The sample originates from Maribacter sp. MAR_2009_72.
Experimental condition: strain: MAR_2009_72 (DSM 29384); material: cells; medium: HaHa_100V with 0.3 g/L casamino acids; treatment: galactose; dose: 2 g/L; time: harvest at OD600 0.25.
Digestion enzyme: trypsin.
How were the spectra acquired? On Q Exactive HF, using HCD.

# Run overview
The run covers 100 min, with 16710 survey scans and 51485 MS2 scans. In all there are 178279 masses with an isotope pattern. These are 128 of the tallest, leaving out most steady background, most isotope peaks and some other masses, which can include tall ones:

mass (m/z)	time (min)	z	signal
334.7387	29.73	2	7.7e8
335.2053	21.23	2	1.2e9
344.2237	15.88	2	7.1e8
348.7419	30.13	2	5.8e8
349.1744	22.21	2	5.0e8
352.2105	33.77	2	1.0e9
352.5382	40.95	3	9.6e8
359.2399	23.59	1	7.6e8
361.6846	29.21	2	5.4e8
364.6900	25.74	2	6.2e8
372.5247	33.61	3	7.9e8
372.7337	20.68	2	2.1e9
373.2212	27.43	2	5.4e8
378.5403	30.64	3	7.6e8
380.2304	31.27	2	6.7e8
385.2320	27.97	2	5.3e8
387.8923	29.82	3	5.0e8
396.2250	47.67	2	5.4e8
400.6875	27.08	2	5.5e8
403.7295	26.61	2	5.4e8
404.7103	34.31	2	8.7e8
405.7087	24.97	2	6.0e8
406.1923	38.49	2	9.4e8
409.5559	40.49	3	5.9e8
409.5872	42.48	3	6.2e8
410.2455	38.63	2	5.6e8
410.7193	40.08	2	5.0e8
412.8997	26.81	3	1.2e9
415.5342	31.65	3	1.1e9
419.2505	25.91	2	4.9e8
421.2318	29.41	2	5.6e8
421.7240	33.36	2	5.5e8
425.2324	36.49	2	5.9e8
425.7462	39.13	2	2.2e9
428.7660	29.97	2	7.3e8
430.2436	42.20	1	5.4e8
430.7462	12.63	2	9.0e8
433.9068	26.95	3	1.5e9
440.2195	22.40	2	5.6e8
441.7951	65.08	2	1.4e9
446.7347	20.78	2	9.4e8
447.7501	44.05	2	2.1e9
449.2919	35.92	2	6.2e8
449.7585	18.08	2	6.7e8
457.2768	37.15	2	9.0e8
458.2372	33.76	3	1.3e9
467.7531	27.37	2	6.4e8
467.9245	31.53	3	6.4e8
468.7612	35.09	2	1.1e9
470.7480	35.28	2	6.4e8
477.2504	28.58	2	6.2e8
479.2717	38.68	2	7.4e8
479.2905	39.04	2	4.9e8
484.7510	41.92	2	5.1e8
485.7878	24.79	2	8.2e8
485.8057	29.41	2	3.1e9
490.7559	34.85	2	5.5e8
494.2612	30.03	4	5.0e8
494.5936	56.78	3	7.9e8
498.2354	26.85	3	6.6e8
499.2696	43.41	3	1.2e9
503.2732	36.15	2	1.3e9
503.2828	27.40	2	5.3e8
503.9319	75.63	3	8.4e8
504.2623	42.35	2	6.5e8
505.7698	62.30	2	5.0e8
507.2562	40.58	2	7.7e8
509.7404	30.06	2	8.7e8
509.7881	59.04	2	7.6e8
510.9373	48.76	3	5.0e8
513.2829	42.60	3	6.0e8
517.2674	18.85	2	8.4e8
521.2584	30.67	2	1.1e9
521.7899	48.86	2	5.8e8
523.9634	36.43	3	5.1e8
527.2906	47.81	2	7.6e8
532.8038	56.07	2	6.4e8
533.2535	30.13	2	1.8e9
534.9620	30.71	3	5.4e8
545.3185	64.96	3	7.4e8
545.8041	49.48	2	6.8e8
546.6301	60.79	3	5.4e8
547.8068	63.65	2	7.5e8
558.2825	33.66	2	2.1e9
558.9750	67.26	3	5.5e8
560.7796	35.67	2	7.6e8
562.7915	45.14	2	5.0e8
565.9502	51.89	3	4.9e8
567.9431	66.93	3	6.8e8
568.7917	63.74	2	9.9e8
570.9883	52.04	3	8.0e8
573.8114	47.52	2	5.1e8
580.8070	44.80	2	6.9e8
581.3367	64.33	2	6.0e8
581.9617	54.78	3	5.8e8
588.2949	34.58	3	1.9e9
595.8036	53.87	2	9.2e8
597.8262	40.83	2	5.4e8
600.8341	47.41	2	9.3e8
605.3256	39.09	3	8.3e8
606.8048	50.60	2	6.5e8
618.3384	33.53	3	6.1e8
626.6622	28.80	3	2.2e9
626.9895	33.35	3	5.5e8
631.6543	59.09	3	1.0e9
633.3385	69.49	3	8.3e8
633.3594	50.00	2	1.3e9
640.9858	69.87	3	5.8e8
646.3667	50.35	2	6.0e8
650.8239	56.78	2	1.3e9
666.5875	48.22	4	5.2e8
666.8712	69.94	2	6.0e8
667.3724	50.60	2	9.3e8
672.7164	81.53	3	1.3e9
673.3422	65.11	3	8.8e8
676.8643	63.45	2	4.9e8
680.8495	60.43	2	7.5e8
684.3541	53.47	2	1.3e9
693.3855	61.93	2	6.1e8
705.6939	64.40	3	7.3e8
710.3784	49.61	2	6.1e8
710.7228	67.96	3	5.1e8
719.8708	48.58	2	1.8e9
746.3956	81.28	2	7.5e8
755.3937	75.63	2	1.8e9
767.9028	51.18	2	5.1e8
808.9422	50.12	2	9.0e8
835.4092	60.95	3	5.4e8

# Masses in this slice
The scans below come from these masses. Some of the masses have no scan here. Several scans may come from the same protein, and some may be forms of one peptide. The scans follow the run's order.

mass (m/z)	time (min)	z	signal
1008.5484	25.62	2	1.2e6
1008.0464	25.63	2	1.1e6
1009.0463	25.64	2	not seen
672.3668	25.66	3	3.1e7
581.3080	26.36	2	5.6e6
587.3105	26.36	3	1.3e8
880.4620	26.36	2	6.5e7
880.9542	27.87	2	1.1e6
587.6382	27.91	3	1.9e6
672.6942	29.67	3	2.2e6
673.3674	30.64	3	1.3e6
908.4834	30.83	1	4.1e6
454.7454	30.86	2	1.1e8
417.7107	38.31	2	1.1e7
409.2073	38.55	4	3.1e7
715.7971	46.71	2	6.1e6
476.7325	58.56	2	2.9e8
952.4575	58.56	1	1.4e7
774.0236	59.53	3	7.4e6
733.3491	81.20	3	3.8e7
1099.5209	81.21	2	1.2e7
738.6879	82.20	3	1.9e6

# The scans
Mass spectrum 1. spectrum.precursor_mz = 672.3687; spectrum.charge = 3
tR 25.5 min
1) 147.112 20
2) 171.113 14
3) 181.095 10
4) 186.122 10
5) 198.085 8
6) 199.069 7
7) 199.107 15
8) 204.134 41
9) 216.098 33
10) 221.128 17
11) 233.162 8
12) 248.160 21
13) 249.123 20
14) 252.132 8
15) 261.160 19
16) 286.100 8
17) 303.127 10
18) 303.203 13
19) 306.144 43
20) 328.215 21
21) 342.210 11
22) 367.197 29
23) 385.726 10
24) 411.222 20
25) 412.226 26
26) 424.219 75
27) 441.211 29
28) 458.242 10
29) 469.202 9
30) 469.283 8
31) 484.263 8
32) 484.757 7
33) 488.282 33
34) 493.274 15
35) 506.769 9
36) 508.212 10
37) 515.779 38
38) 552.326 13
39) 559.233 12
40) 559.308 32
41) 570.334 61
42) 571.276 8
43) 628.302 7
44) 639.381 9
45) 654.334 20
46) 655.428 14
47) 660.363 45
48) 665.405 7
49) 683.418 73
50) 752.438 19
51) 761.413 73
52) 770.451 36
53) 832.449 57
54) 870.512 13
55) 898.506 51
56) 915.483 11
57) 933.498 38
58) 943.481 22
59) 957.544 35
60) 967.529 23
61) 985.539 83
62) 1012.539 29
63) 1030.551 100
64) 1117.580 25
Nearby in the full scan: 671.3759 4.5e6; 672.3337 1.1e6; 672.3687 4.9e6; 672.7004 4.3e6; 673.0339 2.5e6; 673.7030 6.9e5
Likeliest peptide: VRVNTISQSPTATTAGQGVK
Estimated confidence: confident, 98%
Peak identities: y_1 = 147.112; internal PT-CO = 171.113; internal PT-H2O = 181.095; internal NT-H2O = 198.085; internal PT = 199.107; internal NT = 216.098; internal SQS = 303.127; y_3 = 303.203; b_6 2+ = 342.210; b_7 2+ = 385.726; y_10-H2O 2+ = 458.242; b_4 = 469.283; b_9-H2O 2+ = 484.263; b_9-NH3 2+ = 484.757; y_5 = 488.282; b_9 2+ = 493.274; y_11-H2O 2+ = 506.769; y_11 2+ = 515.779; b_5-H2O = 552.326; b_5 = 570.334; y_7 = 660.363; b_6-H2O = 665.405; b_6 = 683.418; b_7-H2O = 752.438; y_8 = 761.413; b_7 = 770.451; y_9 = 832.449; a_8 = 870.512; b_8 = 898.506; y_10-H2O = 915.483; y_10 = 933.498; a_9 = 957.544; b_9-H2O = 967.529; b_9 = 985.539; y_11-H2O = 1012.539; y_11 = 1030.551; y_12 = 1117.580

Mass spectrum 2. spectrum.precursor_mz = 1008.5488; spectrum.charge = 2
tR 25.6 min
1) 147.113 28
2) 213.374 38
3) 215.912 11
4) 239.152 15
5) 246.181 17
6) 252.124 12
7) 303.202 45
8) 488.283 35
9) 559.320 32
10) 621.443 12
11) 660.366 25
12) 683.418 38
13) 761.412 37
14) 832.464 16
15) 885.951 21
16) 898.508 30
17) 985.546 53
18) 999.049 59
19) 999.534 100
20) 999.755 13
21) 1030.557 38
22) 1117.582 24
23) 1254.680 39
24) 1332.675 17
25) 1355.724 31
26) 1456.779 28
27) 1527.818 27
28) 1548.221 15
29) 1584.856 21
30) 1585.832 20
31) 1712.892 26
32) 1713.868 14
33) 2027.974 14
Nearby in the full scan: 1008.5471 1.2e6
Likeliest peptide: VRVNTISQSPTATTAGQGVK isolated at M+1
Estimated confidence: confident, 99%
Peak identities: y_1 = 147.113; b_2-NH3 = 239.152; y_2 = 246.181; y_3 = 303.202; y_5 = 488.283; y_6 = 559.320; y_7 = 660.366; b_6 = 683.418; y_8 = 761.412; y_9 = 832.464; b_8 = 898.508; b_9 = 985.546; p-H2O 2+ = 999.049; p-NH3 2+ = 999.534; y_11 = 1030.557; y_12 = 1117.582; b_12 = 1254.680; y_14 = 1332.675; b_13 = 1355.724; b_14 = 1456.779; b_15 = 1527.818; b_16 = 1584.856; b_17 = 1712.892

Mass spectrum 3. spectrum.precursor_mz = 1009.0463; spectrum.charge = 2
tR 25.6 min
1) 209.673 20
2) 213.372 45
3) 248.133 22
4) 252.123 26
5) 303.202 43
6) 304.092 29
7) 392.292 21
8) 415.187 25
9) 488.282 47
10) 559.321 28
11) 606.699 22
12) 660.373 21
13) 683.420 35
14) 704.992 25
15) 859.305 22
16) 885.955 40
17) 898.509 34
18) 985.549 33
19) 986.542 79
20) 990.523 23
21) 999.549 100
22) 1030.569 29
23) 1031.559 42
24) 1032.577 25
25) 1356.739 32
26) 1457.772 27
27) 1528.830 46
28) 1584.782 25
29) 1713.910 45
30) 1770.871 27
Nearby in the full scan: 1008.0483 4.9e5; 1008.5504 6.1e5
Likeliest peptide: VRVNTISQSPTATTAGQGVK isolated at M+2
Estimated confidence: probable, 85%
Other candidates: VRVNTISQ(deam)SPTATTAGQGVK isolated at M+1 (unlikely, 5%)
The 1 Da shift has two readings: isotope or deamidation.
Peak identities, assuming the first: y_3 = 303.202; y_5 = 488.282; y_6 = 559.321; y_7 = 660.373; b_6 = 683.420; b_8 = 898.509; b_9 = 985.549; p-NH3 2+ = 999.549; y_11 = 1030.569

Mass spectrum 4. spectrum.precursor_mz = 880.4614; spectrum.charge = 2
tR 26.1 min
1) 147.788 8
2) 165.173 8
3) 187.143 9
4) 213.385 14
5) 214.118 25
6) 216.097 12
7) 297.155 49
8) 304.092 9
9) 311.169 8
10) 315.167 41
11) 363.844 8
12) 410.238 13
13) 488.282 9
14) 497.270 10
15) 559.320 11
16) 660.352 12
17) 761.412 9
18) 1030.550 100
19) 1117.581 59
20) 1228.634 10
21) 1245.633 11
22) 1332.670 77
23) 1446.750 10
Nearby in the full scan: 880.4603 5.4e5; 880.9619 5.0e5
Against scan 1, the neutral mass is about 255.18 Da lighter. Recurring here: that scan's y_5, y_8, y_11 and y_12. Moved by the same mass: scan 1's b_5 to 315.167 (b_3 here).
Likeliest peptide: VNTISQSPTATTAGQGVK
Estimated confidence: confident, 99%
Peak identities: b_2 = 214.118; internal NT = 216.097; b_3-H2O = 297.155; b_3 = 315.167; b_4-H2O = 410.238; y_5 = 488.282; b_5-H2O = 497.270; y_6 = 559.320; y_8 = 761.412; y_11 = 1030.550; y_12 = 1117.581; y_13 = 1245.633; y_14 = 1332.670

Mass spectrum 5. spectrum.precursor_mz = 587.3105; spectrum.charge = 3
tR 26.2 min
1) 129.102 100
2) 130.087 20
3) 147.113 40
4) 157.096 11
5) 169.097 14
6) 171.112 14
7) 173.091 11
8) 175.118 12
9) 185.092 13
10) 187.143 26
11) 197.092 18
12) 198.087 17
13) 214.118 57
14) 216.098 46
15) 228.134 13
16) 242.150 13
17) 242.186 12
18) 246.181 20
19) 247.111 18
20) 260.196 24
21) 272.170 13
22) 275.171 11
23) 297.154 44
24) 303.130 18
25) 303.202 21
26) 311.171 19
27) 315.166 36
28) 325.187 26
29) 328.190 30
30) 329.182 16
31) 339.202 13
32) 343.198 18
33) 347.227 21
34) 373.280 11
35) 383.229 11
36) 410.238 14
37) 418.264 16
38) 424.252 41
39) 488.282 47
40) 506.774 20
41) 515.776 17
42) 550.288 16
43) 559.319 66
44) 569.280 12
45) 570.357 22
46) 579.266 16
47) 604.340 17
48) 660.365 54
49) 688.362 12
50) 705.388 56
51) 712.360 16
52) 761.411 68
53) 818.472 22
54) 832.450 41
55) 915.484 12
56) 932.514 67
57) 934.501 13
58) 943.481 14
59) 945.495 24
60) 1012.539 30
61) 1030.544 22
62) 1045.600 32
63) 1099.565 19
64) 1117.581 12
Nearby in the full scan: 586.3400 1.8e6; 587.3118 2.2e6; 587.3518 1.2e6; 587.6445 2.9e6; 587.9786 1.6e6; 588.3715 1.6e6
The same neutral mass as scan 4, at another charge and at about the same time. The peaks in common include scan 4's b_2, b_3, y_5, y_6, y_8, y_11 and y_12.
Likeliest peptide: VNTISQSPTATTAGQGVK
Estimated confidence: confident, 99%
Peak identities: y_1-H2O = 129.102; y_1-NH3 = 130.087; y_1 = 147.113; internal GV = 157.096; internal TA = 173.091; internal SP = 185.092; b_2-NH3 = 197.092; internal NT-H2O = 198.087; b_2 = 214.118; internal NT = 216.098; y_2 = 246.181; b_3-H2O = 297.154; internal SQS = 303.130; y_3 = 303.202; internal NTI-H2O = 311.171; b_3 = 315.166; internal NTI = 329.182; b_4-H2O = 410.238; y_5 = 488.282; y_11-H2O 2+ = 506.774; y_11 2+ = 515.776; y_12-H2O 2+ = 550.288; y_6 = 559.319; y_7 = 660.365; b_7-H2O = 712.360; y_8 = 761.411; y_9 = 832.450; y_10-H2O = 915.484; y_11-H2O = 1012.539; y_11 = 1030.544; y_12-H2O = 1099.565; y_12 = 1117.581

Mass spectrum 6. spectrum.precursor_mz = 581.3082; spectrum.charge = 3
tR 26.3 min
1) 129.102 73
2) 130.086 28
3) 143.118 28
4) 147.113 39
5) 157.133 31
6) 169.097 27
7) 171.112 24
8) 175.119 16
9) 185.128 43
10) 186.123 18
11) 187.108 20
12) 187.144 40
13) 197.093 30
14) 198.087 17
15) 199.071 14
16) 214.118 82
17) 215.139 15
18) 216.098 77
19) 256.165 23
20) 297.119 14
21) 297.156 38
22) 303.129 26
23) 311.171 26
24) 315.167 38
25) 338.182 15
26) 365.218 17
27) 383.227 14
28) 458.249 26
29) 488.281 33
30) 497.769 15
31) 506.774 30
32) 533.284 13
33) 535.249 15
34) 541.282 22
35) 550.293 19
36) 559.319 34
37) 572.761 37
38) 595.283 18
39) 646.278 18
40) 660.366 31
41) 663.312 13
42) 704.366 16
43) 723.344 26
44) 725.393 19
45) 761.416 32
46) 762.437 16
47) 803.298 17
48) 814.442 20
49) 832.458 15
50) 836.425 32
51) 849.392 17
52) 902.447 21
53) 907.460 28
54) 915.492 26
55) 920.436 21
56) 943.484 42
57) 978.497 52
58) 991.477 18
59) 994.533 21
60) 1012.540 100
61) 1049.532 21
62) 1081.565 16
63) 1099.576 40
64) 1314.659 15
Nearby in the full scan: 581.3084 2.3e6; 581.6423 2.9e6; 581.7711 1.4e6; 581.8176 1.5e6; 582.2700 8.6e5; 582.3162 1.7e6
Relative to scan 4, the neutral mass is about 18.01 Da lighter. Shared peaks include that scan's b_2, b_3, y_5, y_6 and y_8. Shifted by that mass: scan 4's y_11 to 1012.540, y_12 to 1099.576, y_14 to 1314.659.
Likeliest peptide: VNTISQSPT(-h2o)ATTAGQGVK
Estimated confidence: likely, 80%
Other candidates: VNTISQSPTAT(-h2o)TAGQGVK (unlikely, 5%)
The site of the modification is ambiguous.
Peak identities, assuming the first: y_1-H2O = 129.102; y_1-NH3 = 130.086; y_1 = 147.113; a_2 = 186.123; internal TI-CO = 187.144; b_2-NH3 = 197.093; internal NT-H2O = 198.087; b_2 = 214.118; internal TI = 215.139; internal NT = 216.098; b_3-H2O = 297.156; internal SQS = 303.129; b_3 = 315.167; y_10 2+ = 458.249; y_5 = 488.281; y_11-H2O 2+ = 497.769; y_11 2+ = 506.774; y_12-H2O 2+ = 541.282; y_12 2+ = 550.293; y_6 = 559.319; y_7 = 660.366; y_8 = 761.416; y_9-H2O = 814.442; y_9 = 832.458; y_10 = 915.492; y_11-H2O = 994.533; y_11 = 1012.540; y_12-H2O = 1081.565; y_12 = 1099.576; y_14 = 1314.659

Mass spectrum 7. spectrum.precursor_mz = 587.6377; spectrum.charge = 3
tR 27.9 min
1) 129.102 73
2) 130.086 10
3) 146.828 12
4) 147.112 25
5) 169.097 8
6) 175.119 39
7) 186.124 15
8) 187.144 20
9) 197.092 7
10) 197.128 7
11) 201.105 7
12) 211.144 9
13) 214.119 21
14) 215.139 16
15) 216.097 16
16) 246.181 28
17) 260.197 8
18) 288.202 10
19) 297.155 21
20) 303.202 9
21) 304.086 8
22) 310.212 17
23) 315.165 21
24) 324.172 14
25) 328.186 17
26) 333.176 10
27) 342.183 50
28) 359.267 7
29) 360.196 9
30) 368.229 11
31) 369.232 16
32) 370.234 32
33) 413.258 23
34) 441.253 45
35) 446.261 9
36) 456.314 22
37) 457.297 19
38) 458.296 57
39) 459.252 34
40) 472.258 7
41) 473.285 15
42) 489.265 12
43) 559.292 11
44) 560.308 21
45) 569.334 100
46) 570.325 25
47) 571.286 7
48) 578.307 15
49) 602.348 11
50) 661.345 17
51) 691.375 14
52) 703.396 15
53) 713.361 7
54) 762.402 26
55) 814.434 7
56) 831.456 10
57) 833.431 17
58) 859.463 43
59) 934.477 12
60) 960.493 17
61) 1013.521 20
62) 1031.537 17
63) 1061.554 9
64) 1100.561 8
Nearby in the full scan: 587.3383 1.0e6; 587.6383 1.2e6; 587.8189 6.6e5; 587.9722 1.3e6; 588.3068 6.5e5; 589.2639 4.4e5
Relative to scan 5, this peptide measures about 0.98 Da heavier. Recurring here: scan 5's b_2, b_3, y_1, y_2 and y_3. Shifted by that mass: scan 5's y_5 to 489.265, y_6 to 560.308, y_7 to 661.345, y_8 to 762.402, y_9 to 833.431.
Likeliest peptide: VNTISQSPTATTAGQ(deam)GVK
Estimated confidence: probable, 95%
Peak identities: y_1-H2O = 129.102; y_1-NH3 = 130.086; y_1 = 147.112; a_2 = 186.124; b_2-NH3 = 197.092; b_2 = 214.119; y_2 = 246.181; b_3-H2O = 297.155; y_3 = 303.202; b_3 = 315.165; y_5 = 489.265; y_6 = 560.308; y_7 = 661.345; y_8 = 762.402; y_9 = 833.431; y_10 = 934.477; y_11-H2O = 1013.521; y_11 = 1031.537; b_11 = 1100.561

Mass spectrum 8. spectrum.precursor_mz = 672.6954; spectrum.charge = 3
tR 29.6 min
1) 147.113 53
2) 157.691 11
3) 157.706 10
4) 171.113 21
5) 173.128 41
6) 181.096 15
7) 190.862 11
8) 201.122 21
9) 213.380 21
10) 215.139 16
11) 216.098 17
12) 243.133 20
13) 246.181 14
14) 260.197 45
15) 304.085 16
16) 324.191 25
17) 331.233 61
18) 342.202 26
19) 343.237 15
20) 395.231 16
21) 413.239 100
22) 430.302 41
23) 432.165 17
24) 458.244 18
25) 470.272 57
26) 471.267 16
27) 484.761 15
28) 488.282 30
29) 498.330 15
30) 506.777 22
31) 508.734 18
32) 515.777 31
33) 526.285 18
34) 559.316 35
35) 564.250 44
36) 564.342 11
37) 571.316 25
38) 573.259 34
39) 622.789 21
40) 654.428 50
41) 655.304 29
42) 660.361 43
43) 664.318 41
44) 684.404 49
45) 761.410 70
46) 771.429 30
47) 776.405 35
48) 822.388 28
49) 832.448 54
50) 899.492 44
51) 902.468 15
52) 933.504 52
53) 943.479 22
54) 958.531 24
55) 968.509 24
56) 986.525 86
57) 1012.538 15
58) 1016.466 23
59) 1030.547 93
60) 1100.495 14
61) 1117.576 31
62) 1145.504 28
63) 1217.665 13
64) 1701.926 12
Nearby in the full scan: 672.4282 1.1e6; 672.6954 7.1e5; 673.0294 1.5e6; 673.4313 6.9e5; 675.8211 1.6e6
Compared with scan 1, this peptide measures about 0.98 Da heavier. The peaks in common include that scan's y_5, y_7, y_8, y_9, y_10, y_11, y_11 2+ and y_12. Shifted by that mass: scan 1's b_4 to 470.272, b_5 to 571.316, b_6 to 684.404, b_7 to 771.429, b_8 to 899.492.
Likeliest peptide: VRVN(deam)TISQSPTATTAGQGVK
Estimated confidence: probable, 95%
Peak identities: y_1 = 147.113; internal IS-CO = 173.128; internal IS = 201.122; internal TI = 215.139; internal SQ = 216.098; y_2 = 246.181; y_10-H2O 2+ = 458.244; b_4 = 470.272; b_9-H2O 2+ = 484.761; y_5 = 488.282; y_11-H2O 2+ = 506.777; y_11 2+ = 515.777; y_6 = 559.316; b_5 = 571.316; y_7 = 660.361; b_6 = 684.404; y_8 = 761.410; b_7 = 771.429; y_9 = 832.448; b_8 = 899.492; y_10 = 933.504; a_9 = 958.531; b_9-H2O = 968.509; b_9 = 986.525; y_11-H2O = 1012.538; y_11 = 1030.547; y_12 = 1117.576

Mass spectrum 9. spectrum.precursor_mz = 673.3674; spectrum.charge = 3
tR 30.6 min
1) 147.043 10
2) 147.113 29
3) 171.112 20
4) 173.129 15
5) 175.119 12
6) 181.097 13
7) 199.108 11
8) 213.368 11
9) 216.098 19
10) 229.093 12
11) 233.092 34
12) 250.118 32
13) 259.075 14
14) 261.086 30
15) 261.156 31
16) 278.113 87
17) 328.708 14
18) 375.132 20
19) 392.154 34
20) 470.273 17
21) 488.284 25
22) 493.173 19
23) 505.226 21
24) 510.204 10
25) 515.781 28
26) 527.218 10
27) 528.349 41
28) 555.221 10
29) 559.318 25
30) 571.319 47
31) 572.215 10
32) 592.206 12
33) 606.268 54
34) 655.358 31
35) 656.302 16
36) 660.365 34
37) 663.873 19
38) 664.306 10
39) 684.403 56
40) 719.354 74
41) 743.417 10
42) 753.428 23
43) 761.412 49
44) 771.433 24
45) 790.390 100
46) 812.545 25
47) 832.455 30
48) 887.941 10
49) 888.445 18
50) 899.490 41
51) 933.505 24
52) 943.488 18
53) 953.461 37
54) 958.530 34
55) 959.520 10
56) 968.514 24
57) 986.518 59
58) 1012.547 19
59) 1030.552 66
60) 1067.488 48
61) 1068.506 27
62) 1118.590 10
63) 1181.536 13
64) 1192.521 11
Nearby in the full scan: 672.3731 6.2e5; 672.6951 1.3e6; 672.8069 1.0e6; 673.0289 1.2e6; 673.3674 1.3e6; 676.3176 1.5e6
Likeliest peptide: VRVN(deam)TISQSPTATTAGQGVK isolated at M+2
Estimated confidence: probable, 90%
Peak identities: y_1 = 147.113; b_4 = 470.273; y_5 = 488.284; y_11 2+ = 515.781; y_6 = 559.318; b_5 = 571.319; y_7 = 660.365; b_6 = 684.403; y_8-H2O = 743.417; b_7-H2O = 753.428; y_8 = 761.412; b_7 = 771.433; y_9 = 832.455; b_8 = 899.490; y_10 = 933.505; a_9 = 958.530; b_9-H2O = 968.514; b_9 = 986.518; y_11-H2O = 1012.547; y_11 = 1030.552

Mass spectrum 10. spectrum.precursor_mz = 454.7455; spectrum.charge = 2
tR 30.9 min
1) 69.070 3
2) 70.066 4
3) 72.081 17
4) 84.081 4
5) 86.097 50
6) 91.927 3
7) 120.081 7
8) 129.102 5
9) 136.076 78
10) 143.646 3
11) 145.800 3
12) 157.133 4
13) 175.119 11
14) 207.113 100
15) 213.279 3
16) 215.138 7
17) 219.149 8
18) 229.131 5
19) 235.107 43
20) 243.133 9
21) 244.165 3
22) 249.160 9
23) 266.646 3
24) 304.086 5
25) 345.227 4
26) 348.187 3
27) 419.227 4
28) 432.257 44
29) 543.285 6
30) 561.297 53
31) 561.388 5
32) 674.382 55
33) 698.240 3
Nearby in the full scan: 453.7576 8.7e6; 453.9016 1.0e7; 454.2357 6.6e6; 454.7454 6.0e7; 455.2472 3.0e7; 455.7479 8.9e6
Likeliest peptide: AYLESVAR
Estimated confidence: confident, 99%
Peak identities: imm V = 72.081; imm L/I = 86.097; imm Y = 136.076; y_1 = 175.119; a_2 = 207.113; internal LE-CO = 215.138; y_2-NH3 = 229.131; b_2 = 235.107; internal LE = 243.133; y_3 = 345.227; b_3 = 348.187; y_7 2+ = 419.227; y_4 = 432.257; y_5-H2O = 543.285; y_5 = 561.297; y_6 = 674.382

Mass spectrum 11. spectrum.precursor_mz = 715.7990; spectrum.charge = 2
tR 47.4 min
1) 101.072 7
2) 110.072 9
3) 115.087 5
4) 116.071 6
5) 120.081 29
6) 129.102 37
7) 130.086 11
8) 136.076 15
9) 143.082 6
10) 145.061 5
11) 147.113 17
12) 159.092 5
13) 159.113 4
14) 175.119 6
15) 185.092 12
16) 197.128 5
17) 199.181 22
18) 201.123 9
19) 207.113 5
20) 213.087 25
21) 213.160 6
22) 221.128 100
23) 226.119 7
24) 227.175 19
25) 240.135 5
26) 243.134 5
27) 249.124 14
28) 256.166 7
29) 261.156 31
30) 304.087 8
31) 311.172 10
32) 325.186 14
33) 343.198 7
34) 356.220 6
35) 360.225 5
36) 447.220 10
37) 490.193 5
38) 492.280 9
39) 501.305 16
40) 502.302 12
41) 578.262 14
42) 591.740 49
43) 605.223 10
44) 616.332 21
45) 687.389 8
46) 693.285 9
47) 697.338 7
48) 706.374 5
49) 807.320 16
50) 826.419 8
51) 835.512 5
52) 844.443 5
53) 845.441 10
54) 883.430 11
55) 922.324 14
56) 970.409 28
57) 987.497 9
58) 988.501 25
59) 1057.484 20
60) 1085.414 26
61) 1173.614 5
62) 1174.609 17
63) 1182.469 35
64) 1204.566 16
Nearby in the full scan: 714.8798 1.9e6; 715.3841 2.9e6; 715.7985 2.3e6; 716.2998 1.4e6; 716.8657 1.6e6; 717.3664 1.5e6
Likeliest peptide: TFPDYNDMADNK
Estimated confidence: confident, 99%
Peak identities: imm F = 120.081; y_1-H2O = 129.102; y_1-NH3 = 130.086; imm Y = 136.076; y_1 = 147.113; internal PD-CO = 185.092; internal PD = 213.087; a_2 = 221.128; b_2 = 249.124; y_2 = 261.156; y_4 = 447.220; internal PDYN = 490.193; y_5 = 578.262; y_10 2+ = 591.740; internal PDYND = 605.223; y_6 = 693.285; y_7 = 807.320; y_8 = 970.409; y_9 = 1085.414; y_10 = 1182.469

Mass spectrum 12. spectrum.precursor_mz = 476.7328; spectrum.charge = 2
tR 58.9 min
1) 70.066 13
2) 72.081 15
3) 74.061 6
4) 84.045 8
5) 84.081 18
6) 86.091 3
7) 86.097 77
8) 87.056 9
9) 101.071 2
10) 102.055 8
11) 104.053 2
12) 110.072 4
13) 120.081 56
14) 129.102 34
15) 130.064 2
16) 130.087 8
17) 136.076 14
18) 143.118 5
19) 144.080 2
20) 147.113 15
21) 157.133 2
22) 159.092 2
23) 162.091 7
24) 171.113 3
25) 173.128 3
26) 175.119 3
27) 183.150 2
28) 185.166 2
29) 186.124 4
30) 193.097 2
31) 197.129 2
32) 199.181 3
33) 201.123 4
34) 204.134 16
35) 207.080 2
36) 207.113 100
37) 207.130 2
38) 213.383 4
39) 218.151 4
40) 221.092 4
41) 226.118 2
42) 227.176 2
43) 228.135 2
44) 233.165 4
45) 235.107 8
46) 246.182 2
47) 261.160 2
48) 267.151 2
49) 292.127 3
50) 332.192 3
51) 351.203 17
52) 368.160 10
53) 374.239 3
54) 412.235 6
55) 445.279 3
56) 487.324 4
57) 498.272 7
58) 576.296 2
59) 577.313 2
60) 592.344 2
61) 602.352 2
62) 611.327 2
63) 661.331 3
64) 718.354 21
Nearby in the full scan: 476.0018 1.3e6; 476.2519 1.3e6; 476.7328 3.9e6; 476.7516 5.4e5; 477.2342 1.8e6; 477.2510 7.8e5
Likeliest peptide: SFGYFFGK
Estimated confidence: confident, 99%
Peak identities: imm K-NH3 = 84.081; imm F = 120.081; y_1-H2O = 129.102; y_1-NH3 = 130.087; imm Y = 136.076; y_1 = 147.113; y_2-H2O = 186.124; internal GY-CO = 193.097; y_2 = 204.134; a_2 = 207.113; internal GY = 221.092; b_2 = 235.107; b_3 = 292.127; y_3 = 351.203; internal FGY = 368.160; y_4 = 498.272; y_5 = 661.331; y_6 = 718.354

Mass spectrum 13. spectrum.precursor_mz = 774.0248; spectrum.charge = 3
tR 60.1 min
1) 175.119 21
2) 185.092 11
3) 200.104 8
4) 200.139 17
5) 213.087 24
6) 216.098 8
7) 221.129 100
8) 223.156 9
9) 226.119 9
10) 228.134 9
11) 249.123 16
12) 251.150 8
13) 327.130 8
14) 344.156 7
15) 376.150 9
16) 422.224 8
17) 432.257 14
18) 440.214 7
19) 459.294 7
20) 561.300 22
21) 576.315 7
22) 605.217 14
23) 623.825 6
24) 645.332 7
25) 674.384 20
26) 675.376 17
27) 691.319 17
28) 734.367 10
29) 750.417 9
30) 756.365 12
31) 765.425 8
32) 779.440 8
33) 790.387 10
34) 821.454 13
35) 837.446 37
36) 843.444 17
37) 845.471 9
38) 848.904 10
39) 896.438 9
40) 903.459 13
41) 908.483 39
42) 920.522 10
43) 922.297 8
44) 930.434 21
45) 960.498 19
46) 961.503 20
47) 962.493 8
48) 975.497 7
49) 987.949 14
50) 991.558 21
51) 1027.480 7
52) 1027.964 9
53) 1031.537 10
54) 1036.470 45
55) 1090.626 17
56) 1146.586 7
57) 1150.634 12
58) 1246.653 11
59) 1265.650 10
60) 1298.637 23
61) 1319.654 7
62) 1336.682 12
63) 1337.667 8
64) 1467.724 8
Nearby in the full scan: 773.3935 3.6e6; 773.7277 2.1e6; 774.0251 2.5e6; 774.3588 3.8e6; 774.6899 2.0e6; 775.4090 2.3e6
Against scan 11, the neutral mass is about 889.47 Da heavier. Recurring here: that scan's b_2. Moved by the same mass, divided by the ion's charge: scan 11's y_4 to 1336.682 (y_12 here), y_5 to 1467.724 (y_13 here), y_10 2+ to 1036.470 (y_18 2+ here).
Likeliest peptide: TFPDYNDMADNKAYLESVAR
Estimated confidence: confident, 99%
Peak identities: y_1 = 175.119; internal PD-CO = 185.092; internal KA = 200.139; internal PD = 213.087; a_2 = 221.129; b_2 = 249.123; internal PDY = 376.150; y_4 = 432.257; y_5 = 561.300; internal PDYND = 605.217; y_6 = 674.384; y_18 3+ = 691.319; y_13 2+ = 734.367; y_7 = 837.446; y_15 2+ = 848.904; y_8 = 908.483; y_16 2+ = 930.434; y_17 2+ = 987.949; y_18-NH3 2+ = 1027.964; y_18 2+ = 1036.470; y_11 = 1265.650; y_12-NH3 = 1319.654; y_12 = 1336.682; y_13 = 1467.724

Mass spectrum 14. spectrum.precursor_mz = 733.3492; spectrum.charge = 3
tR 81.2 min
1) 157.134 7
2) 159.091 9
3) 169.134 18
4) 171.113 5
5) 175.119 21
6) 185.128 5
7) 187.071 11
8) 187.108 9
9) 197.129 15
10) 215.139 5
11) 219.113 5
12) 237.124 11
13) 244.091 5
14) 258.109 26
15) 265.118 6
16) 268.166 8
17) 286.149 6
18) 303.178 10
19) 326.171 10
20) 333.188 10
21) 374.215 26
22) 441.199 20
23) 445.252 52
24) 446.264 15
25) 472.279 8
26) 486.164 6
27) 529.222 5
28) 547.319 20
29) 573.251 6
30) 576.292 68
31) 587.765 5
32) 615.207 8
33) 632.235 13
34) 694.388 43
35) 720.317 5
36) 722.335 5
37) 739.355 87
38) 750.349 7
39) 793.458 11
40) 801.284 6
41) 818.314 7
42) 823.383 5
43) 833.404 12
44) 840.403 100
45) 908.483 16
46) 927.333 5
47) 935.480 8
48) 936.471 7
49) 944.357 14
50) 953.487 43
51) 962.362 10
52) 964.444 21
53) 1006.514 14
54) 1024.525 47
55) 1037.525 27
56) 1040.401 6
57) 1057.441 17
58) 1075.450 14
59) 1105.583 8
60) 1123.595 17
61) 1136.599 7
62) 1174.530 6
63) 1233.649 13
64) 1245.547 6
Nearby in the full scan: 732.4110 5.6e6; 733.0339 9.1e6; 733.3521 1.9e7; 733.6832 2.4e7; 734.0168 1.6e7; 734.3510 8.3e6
Likeliest peptide: ADAMNEWGSIVALTYMAAQR
Estimated confidence: confident, 99%
Peak identities: internal AL-CO = 157.134; imm W = 159.091; internal VA = 171.113; y_1 = 175.119; internal AL = 185.128; b_2 = 187.071; internal LT-H2O = 197.129; internal LT = 215.139; internal TY-CO = 237.124; internal NE = 244.091; b_3 = 258.109; internal TY = 265.118; y_2-NH3 = 286.149; y_2 = 303.178; y_3 = 374.215; y_4 = 445.252; b_5-NH3 = 486.164; y_5 = 576.292; b_6-NH3 = 615.207; b_6 = 632.235; y_6-NH3 = 722.335; y_6 = 739.355; b_7-NH3 = 801.284; b_7 = 818.314; y_7-NH3 = 823.383; y_7 = 840.403; y_8-H2O = 935.480; b_9-H2O = 944.357; y_8 = 953.487; b_9 = 962.362; y_9-H2O = 1006.514; y_9 = 1024.525; b_10-H2O = 1057.441; b_10 = 1075.450; y_10-H2O = 1105.583; y_10 = 1123.595; b_11 = 1174.530; b_12 = 1245.547

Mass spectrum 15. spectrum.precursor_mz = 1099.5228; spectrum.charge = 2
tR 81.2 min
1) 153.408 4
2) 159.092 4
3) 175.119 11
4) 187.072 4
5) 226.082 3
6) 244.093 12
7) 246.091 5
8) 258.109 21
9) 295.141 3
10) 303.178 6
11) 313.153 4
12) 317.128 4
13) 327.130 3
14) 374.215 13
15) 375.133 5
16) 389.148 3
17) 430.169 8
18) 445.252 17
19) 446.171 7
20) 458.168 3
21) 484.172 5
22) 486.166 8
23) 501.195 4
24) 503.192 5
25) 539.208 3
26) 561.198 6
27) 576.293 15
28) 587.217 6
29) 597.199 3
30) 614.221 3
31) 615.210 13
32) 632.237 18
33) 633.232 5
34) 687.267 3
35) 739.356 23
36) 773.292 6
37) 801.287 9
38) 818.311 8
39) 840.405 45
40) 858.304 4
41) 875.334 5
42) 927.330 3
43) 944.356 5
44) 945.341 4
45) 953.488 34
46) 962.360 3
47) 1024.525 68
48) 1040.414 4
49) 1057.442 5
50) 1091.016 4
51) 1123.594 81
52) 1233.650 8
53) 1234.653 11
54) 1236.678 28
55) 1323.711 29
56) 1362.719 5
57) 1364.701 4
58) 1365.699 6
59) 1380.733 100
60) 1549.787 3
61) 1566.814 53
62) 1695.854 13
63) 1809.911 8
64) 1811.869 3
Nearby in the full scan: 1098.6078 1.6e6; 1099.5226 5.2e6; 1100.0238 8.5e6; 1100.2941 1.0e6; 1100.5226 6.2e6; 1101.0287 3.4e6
Same neutral mass as scan 14, at another charge and at about the same time. Shared peaks include that scan's y_3, y_4, y_5, y_6, y_7, y_8, y_9 and y_10.
Likeliest peptide: ADAMNEWGSIVALTYMAAQR
Estimated confidence: confident, 99%
Peak identities: imm W = 159.092; y_1 = 175.119; b_2 = 187.072; internal NE-H2O = 226.082; internal NE = 244.093; internal MN = 246.091; b_3 = 258.109; y_2 = 303.178; internal AMN = 317.128; y_3 = 374.215; internal MNE = 375.133; b_4 = 389.148; internal NEW = 430.169; y_4 = 445.252; internal AMNE = 446.171; b_5-NH3 = 486.166; b_5 = 503.192; y_5 = 576.293; b_6-H2O = 614.221; b_6-NH3 = 615.210; b_6 = 632.237; y_6 = 739.356; b_7-NH3 = 801.287; b_7 = 818.311; y_7 = 840.405; b_8-NH3 = 858.304; b_8 = 875.334; b_9-H2O = 944.356; b_9-NH3 = 945.341; y_8 = 953.488; b_9 = 962.360; y_9 = 1024.525; b_10-H2O = 1057.442; p-NH3 2+ = 1091.016; y_10 = 1123.594; y_11 = 1236.678; y_12 = 1323.711; y_13-H2O = 1362.719; y_13 = 1380.733; y_14-NH3 = 1549.787; y_14 = 1566.814; y_15 = 1695.854; y_16 = 1809.911

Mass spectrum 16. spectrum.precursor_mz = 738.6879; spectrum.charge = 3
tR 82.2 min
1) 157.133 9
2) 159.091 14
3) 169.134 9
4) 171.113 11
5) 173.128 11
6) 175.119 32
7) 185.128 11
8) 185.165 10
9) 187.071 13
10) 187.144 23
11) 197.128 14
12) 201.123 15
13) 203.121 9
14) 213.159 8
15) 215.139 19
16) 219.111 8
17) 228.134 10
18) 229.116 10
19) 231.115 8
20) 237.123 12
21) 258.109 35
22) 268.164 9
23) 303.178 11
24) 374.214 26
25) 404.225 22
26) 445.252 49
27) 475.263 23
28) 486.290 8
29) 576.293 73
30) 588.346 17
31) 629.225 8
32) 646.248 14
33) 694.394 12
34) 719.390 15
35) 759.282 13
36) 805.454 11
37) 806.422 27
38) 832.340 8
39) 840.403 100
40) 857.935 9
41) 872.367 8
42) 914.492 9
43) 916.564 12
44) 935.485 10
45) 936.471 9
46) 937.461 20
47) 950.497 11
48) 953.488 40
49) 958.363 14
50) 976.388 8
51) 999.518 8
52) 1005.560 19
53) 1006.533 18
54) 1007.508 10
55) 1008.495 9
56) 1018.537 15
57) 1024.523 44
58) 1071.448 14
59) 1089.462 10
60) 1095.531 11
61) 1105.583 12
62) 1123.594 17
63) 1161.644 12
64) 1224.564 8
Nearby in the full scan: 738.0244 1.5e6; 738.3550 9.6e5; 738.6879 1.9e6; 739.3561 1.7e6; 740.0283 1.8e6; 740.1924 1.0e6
Relative to scan 15, the neutral mass is about 16.01 Da heavier. The peaks in common include that scan's y_2, y_3, y_4, y_5, y_7, y_8, y_9 and y_10.
Likeliest peptide: ADAM(ox)NEWGSIVALTYMAAQR
Estimated confidence: probable, 90%
Peak identities: internal AL-CO = 157.133; imm W = 159.091; internal VA = 171.113; internal SI-CO = 173.128; y_1 = 175.119; internal AL = 185.128; internal IV-CO = 185.165; b_2 = 187.071; internal LT-CO = 187.144; internal LT-H2O = 197.128; internal SI = 201.123; internal IV = 213.159; internal LT = 215.139; b_3 = 258.109; y_2 = 303.178; y_3 = 374.214; y_4 = 445.252; y_5 = 576.293; y_7 = 840.403; y_8-H2O = 935.485; y_8 = 953.488; y_9 = 1024.523; y_10-H2O = 1105.583; y_10 = 1123.594
Apparently also in the isolation window: MVDLNAFTVESAMSMIAGTAR (3+, m/z 739.02): b_2 = 231.115; y_4 = 404.225; y_5 = 475.263; y_6 = 588.346; y_7 = 719.390; y_8 = 806.422; y_9 = 937.461; y_10 = 1008.495; y_11 = 1095.531; y_12 = 1224.564

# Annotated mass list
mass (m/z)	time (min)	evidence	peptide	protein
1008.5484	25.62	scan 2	VRVNTISQSPTATTAGQGVK isolated at M+1	Enoyl-[acyl-carrier-protein] reductase [NADH] (A0A1H4T2U1)
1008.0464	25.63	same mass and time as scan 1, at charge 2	VRVNTISQSPTATTAGQGVK	Enoyl-[acyl-carrier-protein] reductase [NADH] (A0A1H4T2U1)
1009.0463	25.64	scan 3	VRVNTISQSPTATTAGQGVK isolated at M+2	Enoyl-[acyl-carrier-protein] reductase [NADH] (A0A1H4T2U1)
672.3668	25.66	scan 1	VRVNTISQSPTATTAGQGVK	Enoyl-[acyl-carrier-protein] reductase [NADH] (A0A1H4T2U1)
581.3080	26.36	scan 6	VNTISQSPT(-h2o)ATTAGQGVK (site uncertain)	Enoyl-[acyl-carrier-protein] reductase [NADH] (A0A1H4T2U1)
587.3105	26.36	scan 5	VNTISQSPTATTAGQGVK	Enoyl-[acyl-carrier-protein] reductase [NADH] (A0A1H4T2U1)
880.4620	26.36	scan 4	VNTISQSPTATTAGQGVK	Enoyl-[acyl-carrier-protein] reductase [NADH] (A0A1H4T2U1)
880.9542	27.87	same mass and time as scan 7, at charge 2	VNTISQSPTATTAGQ(deam)GVK	Enoyl-[acyl-carrier-protein] reductase [NADH] (A0A1H4T2U1)
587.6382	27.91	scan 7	VNTISQSPTATTAGQ(deam)GVK	Enoyl-[acyl-carrier-protein] reductase [NADH] (A0A1H4T2U1)
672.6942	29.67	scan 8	VRVN(deam)TISQSPTATTAGQGVK	Enoyl-[acyl-carrier-protein] reductase [NADH] (A0A1H4T2U1)
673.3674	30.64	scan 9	VRVN(deam)TISQSPTATTAGQGVK isolated at M+2	Enoyl-[acyl-carrier-protein] reductase [NADH] (A0A1H4T2U1)
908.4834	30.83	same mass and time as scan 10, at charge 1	AYLESVAR	Enoyl-[acyl-carrier-protein] reductase [NADH] (A0A1H4T2U1)
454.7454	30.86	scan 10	AYLESVAR	Enoyl-[acyl-carrier-protein] reductase [NADH] (A0A1H4T2U1)
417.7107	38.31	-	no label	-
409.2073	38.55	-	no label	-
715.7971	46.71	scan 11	TFPDYNDMADNK	Enoyl-[acyl-carrier-protein] reductase [NADH] (A0A1H4T2U1)
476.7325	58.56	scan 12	SFGYFFGK	Enoyl-[acyl-carrier-protein] reductase [NADH] (A0A1H4T2U1)
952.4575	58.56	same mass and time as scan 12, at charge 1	SFGYFFGK	Enoyl-[acyl-carrier-protein] reductase [NADH] (A0A1H4T2U1)
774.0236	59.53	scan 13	TFPDYNDMADNKAYLESVAR	Enoyl-[acyl-carrier-protein] reductase [NADH] (A0A1H4T2U1)
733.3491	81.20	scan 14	ADAMNEWGSIVALTYMAAQR	Enoyl-[acyl-carrier-protein] reductase [NADH] (A0A1H4T2U1)
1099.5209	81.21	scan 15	ADAMNEWGSIVALTYMAAQR	Enoyl-[acyl-carrier-protein] reductase [NADH] (A0A1H4T2U1)
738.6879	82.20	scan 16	ADAM(ox)NEWGSIVALTYMAAQR	Enoyl-[acyl-carrier-protein] reductase [NADH] (A0A1H4T2U1)

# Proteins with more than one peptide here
- Scans 1, 2, 3, 4, 5, 6, 7, 8, 9, 10, 11, 12, 13, 14, 15 and 16: 7 peptides of Enoyl-[acyl-carrier-protein] reductase [NADH] (SAMN05192540_3339, A0A1H4T2U1, Maribacter dokdonensis). These scans cover residues 136-183 and 187-206 of its 268 residues.